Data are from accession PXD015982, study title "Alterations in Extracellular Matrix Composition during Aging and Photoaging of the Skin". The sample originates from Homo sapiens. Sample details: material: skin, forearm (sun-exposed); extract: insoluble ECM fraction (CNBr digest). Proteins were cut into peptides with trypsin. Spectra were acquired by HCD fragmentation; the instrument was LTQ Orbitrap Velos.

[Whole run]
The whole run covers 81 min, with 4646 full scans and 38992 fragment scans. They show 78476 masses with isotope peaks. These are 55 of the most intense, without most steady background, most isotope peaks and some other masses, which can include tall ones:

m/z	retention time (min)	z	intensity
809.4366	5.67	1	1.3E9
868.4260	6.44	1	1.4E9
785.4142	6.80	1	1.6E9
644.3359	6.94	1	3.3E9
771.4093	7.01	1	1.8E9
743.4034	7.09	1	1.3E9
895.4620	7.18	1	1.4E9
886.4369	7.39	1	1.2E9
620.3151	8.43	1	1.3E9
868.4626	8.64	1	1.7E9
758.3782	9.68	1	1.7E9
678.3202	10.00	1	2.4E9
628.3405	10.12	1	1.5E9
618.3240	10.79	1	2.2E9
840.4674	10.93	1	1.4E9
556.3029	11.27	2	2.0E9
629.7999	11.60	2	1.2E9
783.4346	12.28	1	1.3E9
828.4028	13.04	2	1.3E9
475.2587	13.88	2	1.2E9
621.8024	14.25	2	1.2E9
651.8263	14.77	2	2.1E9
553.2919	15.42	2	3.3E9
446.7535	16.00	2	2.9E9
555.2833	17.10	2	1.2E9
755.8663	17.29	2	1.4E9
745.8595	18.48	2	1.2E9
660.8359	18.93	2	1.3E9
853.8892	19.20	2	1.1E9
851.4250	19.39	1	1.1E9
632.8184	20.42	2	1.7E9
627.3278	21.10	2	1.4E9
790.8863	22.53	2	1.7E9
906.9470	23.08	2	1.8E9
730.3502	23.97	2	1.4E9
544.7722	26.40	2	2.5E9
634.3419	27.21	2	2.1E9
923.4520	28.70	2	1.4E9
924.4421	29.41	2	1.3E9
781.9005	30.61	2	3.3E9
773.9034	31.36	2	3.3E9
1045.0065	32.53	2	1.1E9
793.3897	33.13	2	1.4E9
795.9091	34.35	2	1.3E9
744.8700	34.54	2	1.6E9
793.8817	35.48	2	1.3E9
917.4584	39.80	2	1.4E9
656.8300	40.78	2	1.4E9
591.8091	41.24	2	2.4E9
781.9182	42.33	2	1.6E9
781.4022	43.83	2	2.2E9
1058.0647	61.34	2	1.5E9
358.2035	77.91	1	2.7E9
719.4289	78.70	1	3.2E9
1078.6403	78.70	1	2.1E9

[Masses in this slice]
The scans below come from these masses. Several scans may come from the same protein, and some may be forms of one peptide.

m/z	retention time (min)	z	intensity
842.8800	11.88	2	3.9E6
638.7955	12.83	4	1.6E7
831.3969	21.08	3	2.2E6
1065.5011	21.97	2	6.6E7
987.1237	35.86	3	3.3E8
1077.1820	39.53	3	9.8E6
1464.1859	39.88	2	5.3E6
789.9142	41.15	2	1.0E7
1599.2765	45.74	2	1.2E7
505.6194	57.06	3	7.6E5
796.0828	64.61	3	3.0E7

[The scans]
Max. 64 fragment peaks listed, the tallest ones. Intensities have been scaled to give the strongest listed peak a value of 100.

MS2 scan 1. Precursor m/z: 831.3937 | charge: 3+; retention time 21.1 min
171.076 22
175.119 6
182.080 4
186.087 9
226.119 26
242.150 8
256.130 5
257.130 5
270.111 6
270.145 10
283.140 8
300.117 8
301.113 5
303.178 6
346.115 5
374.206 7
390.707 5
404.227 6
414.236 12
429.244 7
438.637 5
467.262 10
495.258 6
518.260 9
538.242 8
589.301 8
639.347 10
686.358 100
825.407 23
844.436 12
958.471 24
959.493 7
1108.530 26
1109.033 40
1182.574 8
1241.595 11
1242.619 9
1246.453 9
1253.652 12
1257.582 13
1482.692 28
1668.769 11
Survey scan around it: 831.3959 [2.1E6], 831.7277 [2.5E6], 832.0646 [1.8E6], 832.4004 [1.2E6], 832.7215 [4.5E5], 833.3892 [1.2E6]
Ion assignments: -
Sequence: no confident match

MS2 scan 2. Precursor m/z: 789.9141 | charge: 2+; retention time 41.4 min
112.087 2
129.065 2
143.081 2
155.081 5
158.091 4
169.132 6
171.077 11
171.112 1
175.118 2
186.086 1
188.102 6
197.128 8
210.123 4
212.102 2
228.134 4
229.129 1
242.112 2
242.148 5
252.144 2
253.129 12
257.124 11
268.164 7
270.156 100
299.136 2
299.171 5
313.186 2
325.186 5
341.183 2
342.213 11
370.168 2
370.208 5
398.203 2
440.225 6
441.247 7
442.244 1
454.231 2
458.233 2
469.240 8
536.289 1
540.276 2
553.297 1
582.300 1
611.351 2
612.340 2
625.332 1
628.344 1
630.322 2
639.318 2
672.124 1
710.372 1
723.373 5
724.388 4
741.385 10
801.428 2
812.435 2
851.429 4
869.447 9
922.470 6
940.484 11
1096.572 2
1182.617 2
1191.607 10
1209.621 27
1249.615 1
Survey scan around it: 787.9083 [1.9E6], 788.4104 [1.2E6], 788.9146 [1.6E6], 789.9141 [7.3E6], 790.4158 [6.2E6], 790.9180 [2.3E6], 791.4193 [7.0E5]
Ion assignments: 112.087 -> Imm-R-NH3 | 129.065 -> b2 | 158.091 -> y1-NH3 | 175.118 -> y1 | 228.134 -> internal GVA | 229.129 -> a4 | 242.112 -> internal GAP[+15.9949] | 242.148 -> internal AGL | 257.124 -> b4 | 270.156 -> y2-H2O | 299.136 -> internal GAP[+15.9949]G | 299.171 -> internal VAGA | 313.186 -> internal AAGL | 341.183 -> internal GLP[+15.9949]G | 342.213 -> a5 | 370.208 -> b5 | 398.203 -> internal P[+15.9949]GVAG | 440.225 -> y4-H2O | 454.231 -> internal P[+15.9949]GLP[+15.9949]G | 458.233 -> y4 | 469.240 -> internal P[+15.9949]GVAGA | 540.276 -> b7 | 628.344 -> y6 | 741.385 -> y7 | 869.447 -> y9 | 940.484 -> y10 | 1096.572 -> y12 | 1209.621 -> y13
Sequence: GAAGLP[+15.9949]GVAGAP[+15.9949]GLP[+15.9949]GP[+15.9949]R (prob. 75%)
Protein: Collagen alpha-2(I) chain (COL1A2, P08123), if the peptide is right

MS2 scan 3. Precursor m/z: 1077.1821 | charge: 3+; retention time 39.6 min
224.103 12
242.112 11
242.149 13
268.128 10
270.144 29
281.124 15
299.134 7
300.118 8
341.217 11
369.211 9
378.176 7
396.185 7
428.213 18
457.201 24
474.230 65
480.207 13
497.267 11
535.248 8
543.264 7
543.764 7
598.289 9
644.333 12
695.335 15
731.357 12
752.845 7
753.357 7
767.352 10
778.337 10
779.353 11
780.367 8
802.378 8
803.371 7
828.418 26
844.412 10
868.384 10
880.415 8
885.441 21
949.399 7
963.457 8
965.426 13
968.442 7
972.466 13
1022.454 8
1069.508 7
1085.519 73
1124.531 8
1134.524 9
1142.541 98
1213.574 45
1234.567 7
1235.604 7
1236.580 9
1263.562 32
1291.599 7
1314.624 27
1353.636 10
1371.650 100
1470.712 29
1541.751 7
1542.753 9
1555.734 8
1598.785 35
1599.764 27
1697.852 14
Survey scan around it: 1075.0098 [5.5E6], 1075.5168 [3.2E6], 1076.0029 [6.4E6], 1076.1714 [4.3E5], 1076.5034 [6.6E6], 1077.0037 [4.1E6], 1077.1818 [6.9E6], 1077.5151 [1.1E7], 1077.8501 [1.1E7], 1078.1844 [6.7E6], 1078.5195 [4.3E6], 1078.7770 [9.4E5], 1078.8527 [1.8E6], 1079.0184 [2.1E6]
Ion assignments: 224.103 -> b3-H2O | 242.112 -> b3 | 268.128 -> internal GPP[+15.9949] | 270.144 -> internal P[+15.9949]GV | 281.124 -> b4-H2O | 299.134 -> b4 | 300.118 -> internal GEP[+15.9949] | 369.211 -> internal P[+15.9949]GVV | 378.176 -> b5-H2O | 396.185 -> b5 | 428.213 -> internal KGEP[+15.9949] | 457.201 -> y4-NH3 | 474.230 -> y4 | 480.207 -> internal PP[+15.9949]GPD | 497.267 -> internal P[+15.9949]GVVGA | 543.264 -> y11^2 | 543.764 -> y11^2 iso1 | 598.289 -> y13-H2O^2 | 644.333 -> y6 | 731.357 -> y7 | 778.337 -> b9 | 828.418 -> y8 | 880.415 -> b20^2 | 885.441 -> y9 | 949.399 -> b11 | 972.466 -> y10 | 1085.519 -> y11 | 1124.531 -> y12-H2O | 1134.524 -> b13 | 1142.541 -> y12 | 1213.574 -> y13 | 1263.562 -> b14 | 1314.624 -> y14 | 1353.636 -> y15-H2O | 1371.650 -> y15 | 1470.712 -> y16 | 1541.751 -> y17 | 1542.753 -> y17 iso1 | 1598.785 -> y18 | 1697.852 -> y19
Sequence: GPSGPP[+15.9949]GPDGNKGEP[+15.9949]GVVGAVGTAGP[+15.9949]SGPSGLP[+15.9949]GER (prob. 65%)
Protein: Collagen alpha-2(I) chain (COL1A2, P08123), if the peptide is right

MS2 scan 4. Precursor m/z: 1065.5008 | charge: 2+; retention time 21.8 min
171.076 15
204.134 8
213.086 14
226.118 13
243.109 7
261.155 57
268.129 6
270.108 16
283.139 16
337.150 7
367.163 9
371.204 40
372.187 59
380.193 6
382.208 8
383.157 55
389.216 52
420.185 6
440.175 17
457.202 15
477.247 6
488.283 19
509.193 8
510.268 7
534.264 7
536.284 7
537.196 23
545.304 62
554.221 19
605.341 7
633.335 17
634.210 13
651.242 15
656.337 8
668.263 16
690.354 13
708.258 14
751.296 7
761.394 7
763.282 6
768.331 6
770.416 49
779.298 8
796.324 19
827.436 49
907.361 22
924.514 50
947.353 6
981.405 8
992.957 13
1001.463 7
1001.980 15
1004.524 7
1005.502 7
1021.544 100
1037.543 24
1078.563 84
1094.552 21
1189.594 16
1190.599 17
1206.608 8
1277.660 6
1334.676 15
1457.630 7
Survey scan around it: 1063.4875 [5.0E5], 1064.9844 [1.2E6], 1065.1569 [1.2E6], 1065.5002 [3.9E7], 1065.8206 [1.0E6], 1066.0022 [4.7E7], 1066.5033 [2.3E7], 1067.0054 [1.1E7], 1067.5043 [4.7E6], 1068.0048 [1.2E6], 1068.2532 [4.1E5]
Ion assignments: 171.076 -> internal GP[+15.9949] | 204.134 -> y2 | 226.118 -> b3 | 243.109 -> internal NGA | 261.155 -> y3 | 268.129 -> internal PGP[+15.9949] | 283.139 -> b4 | 371.204 -> y4-H2O | 372.187 -> y4-NH3 | 380.193 -> internal QGPP | 382.208 -> internal PQGV | 383.157 -> internal PGP[+15.9949]D | 389.216 -> y4 | 440.175 -> internal PGP[+15.9949]DG | 477.247 -> internal PPGPQ | 488.283 -> y5 | 510.268 -> internal PQGVQ | 534.264 -> internal PPGPQG | 536.284 -> internal PGPQGV | 545.304 -> y6 | 554.221 -> internal PGP[+15.9949]DGN | 656.337 -> y7-NH3 | 768.331 -> a9 | 770.416 -> y8 | 779.298 -> b9-NH3 | 796.324 -> b9 | 827.436 -> y9 | 907.361 -> b11-NH3 | 992.957 -> y22-NH3^2 | 1001.463 -> y22^2 | 1004.524 -> y11-NH3 | 1021.544 -> y11 | 1078.563 -> y12 | 1189.594 -> y13-NH3 | 1190.599 -> y13-NH3 iso1 | 1277.660 -> y14 | 1334.676 -> y15 | 1457.630 -> b17
Sequence: GAPGP[+15.9949]DGNNGAQGPPGPQGVQGGK (prob. 50%) / GAP[+15.9949]GPDGNNGAQGPPGPQGVQGGK (prob. 10%)
The fragments leave the site open.
Protein: Collagen alpha-2(I) chain (COL1A2, P08123), if the peptide is right

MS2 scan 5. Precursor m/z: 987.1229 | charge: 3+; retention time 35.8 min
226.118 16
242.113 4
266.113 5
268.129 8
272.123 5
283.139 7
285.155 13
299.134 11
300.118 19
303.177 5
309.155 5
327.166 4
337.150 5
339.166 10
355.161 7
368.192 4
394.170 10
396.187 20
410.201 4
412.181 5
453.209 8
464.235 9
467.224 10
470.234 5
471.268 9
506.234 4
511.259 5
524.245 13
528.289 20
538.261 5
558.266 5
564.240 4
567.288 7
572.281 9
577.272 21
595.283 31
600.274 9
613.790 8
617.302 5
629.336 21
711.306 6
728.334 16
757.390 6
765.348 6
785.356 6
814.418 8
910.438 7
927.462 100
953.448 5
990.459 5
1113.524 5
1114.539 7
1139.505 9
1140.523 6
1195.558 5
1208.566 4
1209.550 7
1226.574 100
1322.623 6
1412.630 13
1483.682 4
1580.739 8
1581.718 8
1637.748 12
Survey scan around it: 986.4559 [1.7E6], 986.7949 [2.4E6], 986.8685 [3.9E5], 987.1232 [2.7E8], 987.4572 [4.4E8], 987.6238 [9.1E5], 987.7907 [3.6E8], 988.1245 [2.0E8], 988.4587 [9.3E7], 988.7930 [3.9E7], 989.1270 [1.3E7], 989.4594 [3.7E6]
Ion assignments: 226.118 -> internal PQ | 242.113 -> internal P[+15.9949]GA | 268.129 -> b3 | 283.139 -> internal GPQ | 299.134 -> internal P[+15.9949]GQ | 300.118 -> internal GEP[+15.9949] | 303.177 -> y3 | 327.166 -> internal TGPA | 339.166 -> internal PP[+15.9949]GA | 355.161 -> internal PAGE | 368.192 -> a5 | 396.187 -> b5 | 410.201 -> internal PP[+15.9949]GAA | 453.209 -> internal P[+15.9949]GPQG | 464.235 -> y10^2 | 467.224 -> b6 | 471.268 -> y5 | 506.234 -> b7-H2O | 511.259 -> y6-NH3 | 524.245 -> b7 | 528.289 -> y6 | 558.266 -> internal PQGFQ | 567.288 -> a8 | 577.272 -> b8-H2O | 595.283 -> b8 | 600.274 -> internal P[+15.9949]GPQGF | 613.790 -> y13^2 | 629.336 -> y7 | 757.390 -> y8 | 765.348 -> b10 | 814.418 -> y9 | 910.438 -> y10-NH3 | 927.462 -> y10 | 990.459 -> b12 | 1113.524 -> y12 | 1208.566 -> y13-H2O | 1209.550 -> y13-NH3 | 1226.574 -> y13 | 1412.630 -> y15 | 1483.682 -> y16 | 1580.739 -> y17 | 1637.748 -> y18
Sequence: GPP[+15.9949]GAAGAP[+15.9949]GPQGFQGPAGEP[+15.9949]GEP[+15.9949]GQTGPAGAR (prob. 70%)
Protein: Collagen alpha-2(I) chain (COL1A2, P08123), if the peptide is right

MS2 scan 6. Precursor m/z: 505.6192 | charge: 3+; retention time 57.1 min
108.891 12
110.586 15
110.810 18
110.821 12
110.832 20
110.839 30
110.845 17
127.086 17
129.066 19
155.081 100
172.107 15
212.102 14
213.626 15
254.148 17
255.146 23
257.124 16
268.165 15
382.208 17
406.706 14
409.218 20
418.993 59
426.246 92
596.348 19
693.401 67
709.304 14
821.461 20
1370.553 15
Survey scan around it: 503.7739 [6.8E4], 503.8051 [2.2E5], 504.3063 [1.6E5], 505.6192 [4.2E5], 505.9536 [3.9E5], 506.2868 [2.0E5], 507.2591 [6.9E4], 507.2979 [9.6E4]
Ion assignments: 127.086 -> internal PG-CO | 129.066 -> b2 | 155.081 -> internal PG | 172.107 -> a3 | 213.626 -> y4^2 | 254.148 -> internal PGV | 255.146 -> y2-NH3 | 257.124 -> b4 | 268.165 -> internal GLP | 382.208 -> internal PGVAG | 409.218 -> y4-NH3 | 426.246 -> y4 | 596.348 -> y6 | 693.401 -> y7 | 821.461 -> y9
Sequence: GAAGLPGVAGAPGLPGPR (prob. 90%)
Protein: Collagen alpha-2(I) chain (COL1A2, P08123)

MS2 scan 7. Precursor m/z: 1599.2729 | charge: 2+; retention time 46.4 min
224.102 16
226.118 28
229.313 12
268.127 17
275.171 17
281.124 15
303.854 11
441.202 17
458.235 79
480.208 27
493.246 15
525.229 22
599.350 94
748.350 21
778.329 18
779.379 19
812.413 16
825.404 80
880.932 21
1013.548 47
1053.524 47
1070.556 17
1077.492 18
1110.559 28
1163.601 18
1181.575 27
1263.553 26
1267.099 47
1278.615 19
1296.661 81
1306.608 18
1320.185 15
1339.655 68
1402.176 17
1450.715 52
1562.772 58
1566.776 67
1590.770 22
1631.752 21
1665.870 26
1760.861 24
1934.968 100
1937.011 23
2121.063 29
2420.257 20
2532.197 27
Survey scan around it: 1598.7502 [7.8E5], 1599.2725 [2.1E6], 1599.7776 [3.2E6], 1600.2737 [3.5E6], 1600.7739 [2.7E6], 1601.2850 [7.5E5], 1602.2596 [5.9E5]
Ion assignments: 224.102 -> b3-H2O | 226.118 -> internal AGP | 268.127 -> internal GPP[+15.9949] | 281.124 -> b4-H2O | 441.202 -> y4-NH3 | 458.235 -> y4 | 480.208 -> internal PP[+15.9949]GPD | 778.329 -> b9 | 812.413 -> y8 | 1053.524 -> y11 | 1077.492 -> b12 | 1110.559 -> y12 | 1163.601 -> y13-H2O | 1181.575 -> y13 | 1263.553 -> b14 | 1339.655 -> y15 | 1566.776 -> y18 | 1590.770 -> precursor-NH3^2 | 1631.752 -> b18 | 1665.870 -> y19 | 1934.968 -> y22 | 2121.063 -> y24 | 2420.257 -> y27
Sequence: GPSGPP[+15.9949]GPDGNKGEP[+15.9949]GVVGAVGTAGPSGPSGLPGER (prob. 35%)
Protein: Collagen alpha-2(I) chain (COL1A2, P08123), if the peptide is right

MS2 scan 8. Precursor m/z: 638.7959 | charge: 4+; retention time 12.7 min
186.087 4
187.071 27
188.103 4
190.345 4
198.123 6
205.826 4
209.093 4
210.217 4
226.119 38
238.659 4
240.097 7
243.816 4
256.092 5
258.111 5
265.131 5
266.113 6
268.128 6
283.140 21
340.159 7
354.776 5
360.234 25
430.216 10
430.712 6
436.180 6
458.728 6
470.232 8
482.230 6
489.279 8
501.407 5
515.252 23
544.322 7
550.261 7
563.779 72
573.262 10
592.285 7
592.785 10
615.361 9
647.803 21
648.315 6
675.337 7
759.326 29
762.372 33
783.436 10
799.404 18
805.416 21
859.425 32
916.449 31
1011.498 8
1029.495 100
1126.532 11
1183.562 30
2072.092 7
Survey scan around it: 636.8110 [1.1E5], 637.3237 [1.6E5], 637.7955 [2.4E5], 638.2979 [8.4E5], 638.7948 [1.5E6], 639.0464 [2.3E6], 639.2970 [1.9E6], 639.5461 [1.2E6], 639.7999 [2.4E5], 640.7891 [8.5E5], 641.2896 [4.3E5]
Ion assignments: 186.087 -> internal QG | 187.071 -> b2 | 198.123 -> internal PQ-CO | 226.119 -> internal PQ | 256.092 -> b3-H2O | 268.128 -> internal GPP[+15.9949] | 283.140 -> internal GPQ | 340.159 -> internal GPQG | 360.234 -> y3 | 430.216 -> y8^2 | 458.728 -> y9^2 | 470.232 -> y14^3 | 489.279 -> y4 | 515.252 -> y10^2 | 550.261 -> internal PQGPP[+15.9949]G | 563.779 -> y11^2 | 573.262 -> b6 | 592.285 -> y12^2 | 592.785 -> y12^2 iso1 | 647.803 -> y13-NH3^2 | 675.337 -> y6 | 759.326 -> b8 | 762.372 -> y7 | 859.425 -> y8 | 916.449 -> y9 | 1011.498 -> y10-H2O | 1029.495 -> y10 | 1126.532 -> y11 | 1183.562 -> y12
Sequence: GESGNKGEP[+15.9949]GSAGPQGPP[+15.9949]GPSGEEGKR (prob. 65%)
Protein: Collagen alpha-2(I) chain (COL1A2, P08123), if the peptide is right

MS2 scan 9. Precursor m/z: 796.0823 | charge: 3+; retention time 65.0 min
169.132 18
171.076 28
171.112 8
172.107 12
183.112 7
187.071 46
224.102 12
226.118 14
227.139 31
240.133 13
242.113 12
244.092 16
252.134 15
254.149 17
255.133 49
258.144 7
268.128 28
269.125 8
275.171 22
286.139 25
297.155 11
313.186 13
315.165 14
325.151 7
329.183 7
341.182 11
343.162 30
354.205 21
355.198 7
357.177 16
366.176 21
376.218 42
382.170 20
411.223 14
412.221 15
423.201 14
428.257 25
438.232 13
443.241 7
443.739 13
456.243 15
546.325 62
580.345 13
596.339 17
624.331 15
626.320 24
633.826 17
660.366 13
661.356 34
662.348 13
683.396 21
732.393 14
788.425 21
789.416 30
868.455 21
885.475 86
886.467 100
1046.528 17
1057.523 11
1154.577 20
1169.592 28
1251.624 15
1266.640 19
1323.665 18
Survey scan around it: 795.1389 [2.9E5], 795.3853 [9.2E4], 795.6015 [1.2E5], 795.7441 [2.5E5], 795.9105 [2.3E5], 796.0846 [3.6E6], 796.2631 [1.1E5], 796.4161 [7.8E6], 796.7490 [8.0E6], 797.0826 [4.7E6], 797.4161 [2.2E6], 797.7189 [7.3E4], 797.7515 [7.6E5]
Ion assignments: 187.071 -> b2 | 224.102 -> internal SGP-H2O | 226.118 -> internal PGA | 242.113 -> internal SGP | 254.149 -> internal GPV | 258.144 -> a3 | 268.128 -> b3-H2O | 269.125 -> internal GNP | 275.171 -> y3 | 286.139 -> b3 | 315.165 -> a4 | 325.151 -> b4-H2O | 329.183 -> internal GLTG | 341.182 -> internal SGPV | 343.162 -> b4 | 355.198 -> internal PGLS | 376.218 -> y4 | 382.170 -> internal PP[+15.9949]GN | 412.221 -> internal PGLSG | 438.232 -> b5-H2O | 443.241 -> y10^2 | 456.243 -> b5 | 546.325 -> y6 | 633.826 -> y14^2 | 660.366 -> y7 | 788.425 -> y9 | 868.455 -> y10-NH3 | 885.475 -> y10 | 1169.592 -> y13 | 1266.640 -> y14 | 1323.665 -> y15
Sequence: GEVGLPGLSGPVGPP[+15.9949]GNPGANGLTGAK (prob. 70%)
Protein: Collagen alpha-2(I) chain (COL1A2, P08123), if the peptide is right

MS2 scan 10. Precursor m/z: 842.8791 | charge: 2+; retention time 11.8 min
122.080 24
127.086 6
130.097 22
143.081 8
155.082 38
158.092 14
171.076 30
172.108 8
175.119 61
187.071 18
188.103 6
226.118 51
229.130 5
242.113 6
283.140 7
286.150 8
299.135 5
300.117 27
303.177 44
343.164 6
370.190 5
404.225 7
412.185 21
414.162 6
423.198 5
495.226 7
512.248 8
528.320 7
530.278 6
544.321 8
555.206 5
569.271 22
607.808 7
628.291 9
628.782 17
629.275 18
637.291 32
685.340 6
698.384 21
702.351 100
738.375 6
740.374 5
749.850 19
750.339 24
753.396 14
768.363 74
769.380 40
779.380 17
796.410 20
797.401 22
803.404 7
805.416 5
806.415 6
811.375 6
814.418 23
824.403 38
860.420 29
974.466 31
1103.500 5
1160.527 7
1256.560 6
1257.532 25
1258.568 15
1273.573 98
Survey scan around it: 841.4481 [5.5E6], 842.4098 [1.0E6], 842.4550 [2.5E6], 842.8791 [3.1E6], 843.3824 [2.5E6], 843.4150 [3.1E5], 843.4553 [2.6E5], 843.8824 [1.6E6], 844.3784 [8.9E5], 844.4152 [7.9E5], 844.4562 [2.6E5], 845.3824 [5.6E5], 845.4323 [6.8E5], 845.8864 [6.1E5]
Ion assignments: 127.086 -> internal PG-CO | 143.081 -> internal P[+15.9949]G-CO | 155.082 -> internal PG | 158.092 -> y1-NH3 | 171.076 -> internal P[+15.9949]G | 175.119 -> y1 | 187.071 -> b2 | 226.118 -> internal PGA | 229.130 -> y2-NH3 | 242.113 -> internal GAP[+15.9949] | 286.150 -> y3-NH3 | 299.135 -> internal P[+15.9949]GQ | 300.117 -> internal P[+15.9949]GE | 303.177 -> y3 | 404.225 -> y4 | 412.185 -> b5 | 414.162 -> internal P[+15.9949]GEN | 628.291 -> y13-H2O^2 | 628.782 -> y13-NH3^2 | 637.291 -> y13^2 | 702.351 -> y7 | 749.850 -> y16^2 | 803.404 -> y8 | 860.420 -> y9 | 974.466 -> y10 | 1103.500 -> y11 | 1160.527 -> y12 | 1273.573 -> y13
Sequence: GEPGAP[+15.9949]GENGTP[+15.9949]GQTGAR (prob. 75%)
Protein: Collagen alpha-2(I) chain (COL1A2, P08123), if the peptide is right

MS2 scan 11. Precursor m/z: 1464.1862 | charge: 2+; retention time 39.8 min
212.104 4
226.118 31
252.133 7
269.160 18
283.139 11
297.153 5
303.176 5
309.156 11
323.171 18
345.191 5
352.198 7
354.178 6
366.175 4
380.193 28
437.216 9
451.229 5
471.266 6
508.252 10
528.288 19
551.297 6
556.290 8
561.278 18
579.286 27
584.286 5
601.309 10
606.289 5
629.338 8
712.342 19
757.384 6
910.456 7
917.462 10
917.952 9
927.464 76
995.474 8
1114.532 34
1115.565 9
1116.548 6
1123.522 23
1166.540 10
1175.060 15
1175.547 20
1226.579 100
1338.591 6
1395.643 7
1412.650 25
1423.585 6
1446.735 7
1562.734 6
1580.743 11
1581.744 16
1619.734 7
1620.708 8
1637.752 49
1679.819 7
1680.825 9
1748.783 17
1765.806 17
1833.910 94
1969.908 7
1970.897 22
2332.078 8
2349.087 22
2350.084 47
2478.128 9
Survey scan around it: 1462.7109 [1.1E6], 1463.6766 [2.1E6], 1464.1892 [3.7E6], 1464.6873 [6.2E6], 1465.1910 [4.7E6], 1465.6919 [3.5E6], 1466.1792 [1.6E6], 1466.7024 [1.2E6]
Ion assignments: 226.118 -> internal PQ | 252.133 -> b3 | 283.139 -> internal GPQ | 303.176 -> y3 | 309.156 -> b4 | 323.171 -> internal PPGA | 352.198 -> a5 | 354.178 -> internal QGPA | 380.193 -> b5 | 437.216 -> internal PGPQG | 451.229 -> b6 | 471.266 -> y5 | 508.252 -> b7 | 528.288 -> y6 | 551.297 -> a8 | 561.278 -> b8-H2O | 579.286 -> b8 | 584.286 -> internal PGPQGF | 629.338 -> y7 | 757.384 -> y8 | 927.464 -> y10 | 1166.540 -> y25-NH3^2 | 1175.060 -> y25^2 | 1226.579 -> y13 | 1338.591 -> y14-NH3 | 1412.650 -> y15 | 1562.734 -> y17-H2O | 1580.743 -> y17 | 1581.744 -> y17 iso1 | 1619.734 -> y18-H2O | 1620.708 -> y18-NH3 | 1637.752 -> y18 | 1748.783 -> y19-NH3 | 1765.806 -> y19 | 1969.908 -> y21 | 2332.078 -> y25-NH3 | 2349.087 -> y25 | 2350.084 -> y25 iso1
Sequence: GPPGAAGAPGPQGFQGPAGEP[+15.9949]GEP[+15.9949]GQTGPAGAR (prob. 70%)
Protein: Collagen alpha-2(I) chain (COL1A2, P08123), if the peptide is right

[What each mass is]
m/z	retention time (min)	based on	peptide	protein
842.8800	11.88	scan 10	GEPGAP[+15.9949]GENGTP[+15.9949]GQTGAR (uncertain)	COL1A2, if the peptide is right
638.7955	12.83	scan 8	GESGNKGEP[+15.9949]GSAGPQGPP[+15.9949]GPSGEEGKR (uncertain)	COL1A2, if the peptide is right
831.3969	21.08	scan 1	no label	-
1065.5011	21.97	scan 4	GAPGP[+15.9949]DGNNGAQGPPGPQGVQGGK (only a guess)	COL1A2, if the peptide is right
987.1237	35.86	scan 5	GPP[+15.9949]GAAGAP[+15.9949]GPQGFQGPAGEP[+15.9949]GEP[+15.9949]GQTGPAGAR (uncertain)	COL1A2, if the peptide is right
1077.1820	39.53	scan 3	GPSGPP[+15.9949]GPDGNKGEP[+15.9949]GVVGAVGTAGP[+15.9949]SGPSGLP[+15.9949]GER (uncertain)	COL1A2, if the peptide is right
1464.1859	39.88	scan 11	GPPGAAGAPGPQGFQGPAGEP[+15.9949]GEP[+15.9949]GQTGPAGAR (uncertain)	COL1A2, if the peptide is right
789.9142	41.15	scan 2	GAAGLP[+15.9949]GVAGAP[+15.9949]GLP[+15.9949]GP[+15.9949]R (uncertain)	COL1A2, if the peptide is right
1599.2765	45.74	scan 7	GPSGPP[+15.9949]GPDGNKGEP[+15.9949]GVVGAVGTAGPSGPSGLPGER (only a guess)	COL1A2, if the peptide is right
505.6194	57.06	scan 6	GAAGLPGVAGAPGLPGPR	COL1A2
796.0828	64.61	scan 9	GEVGLPGLSGPVGPP[+15.9949]GNPGANGLTGAK (uncertain)	COL1A2, if the peptide is right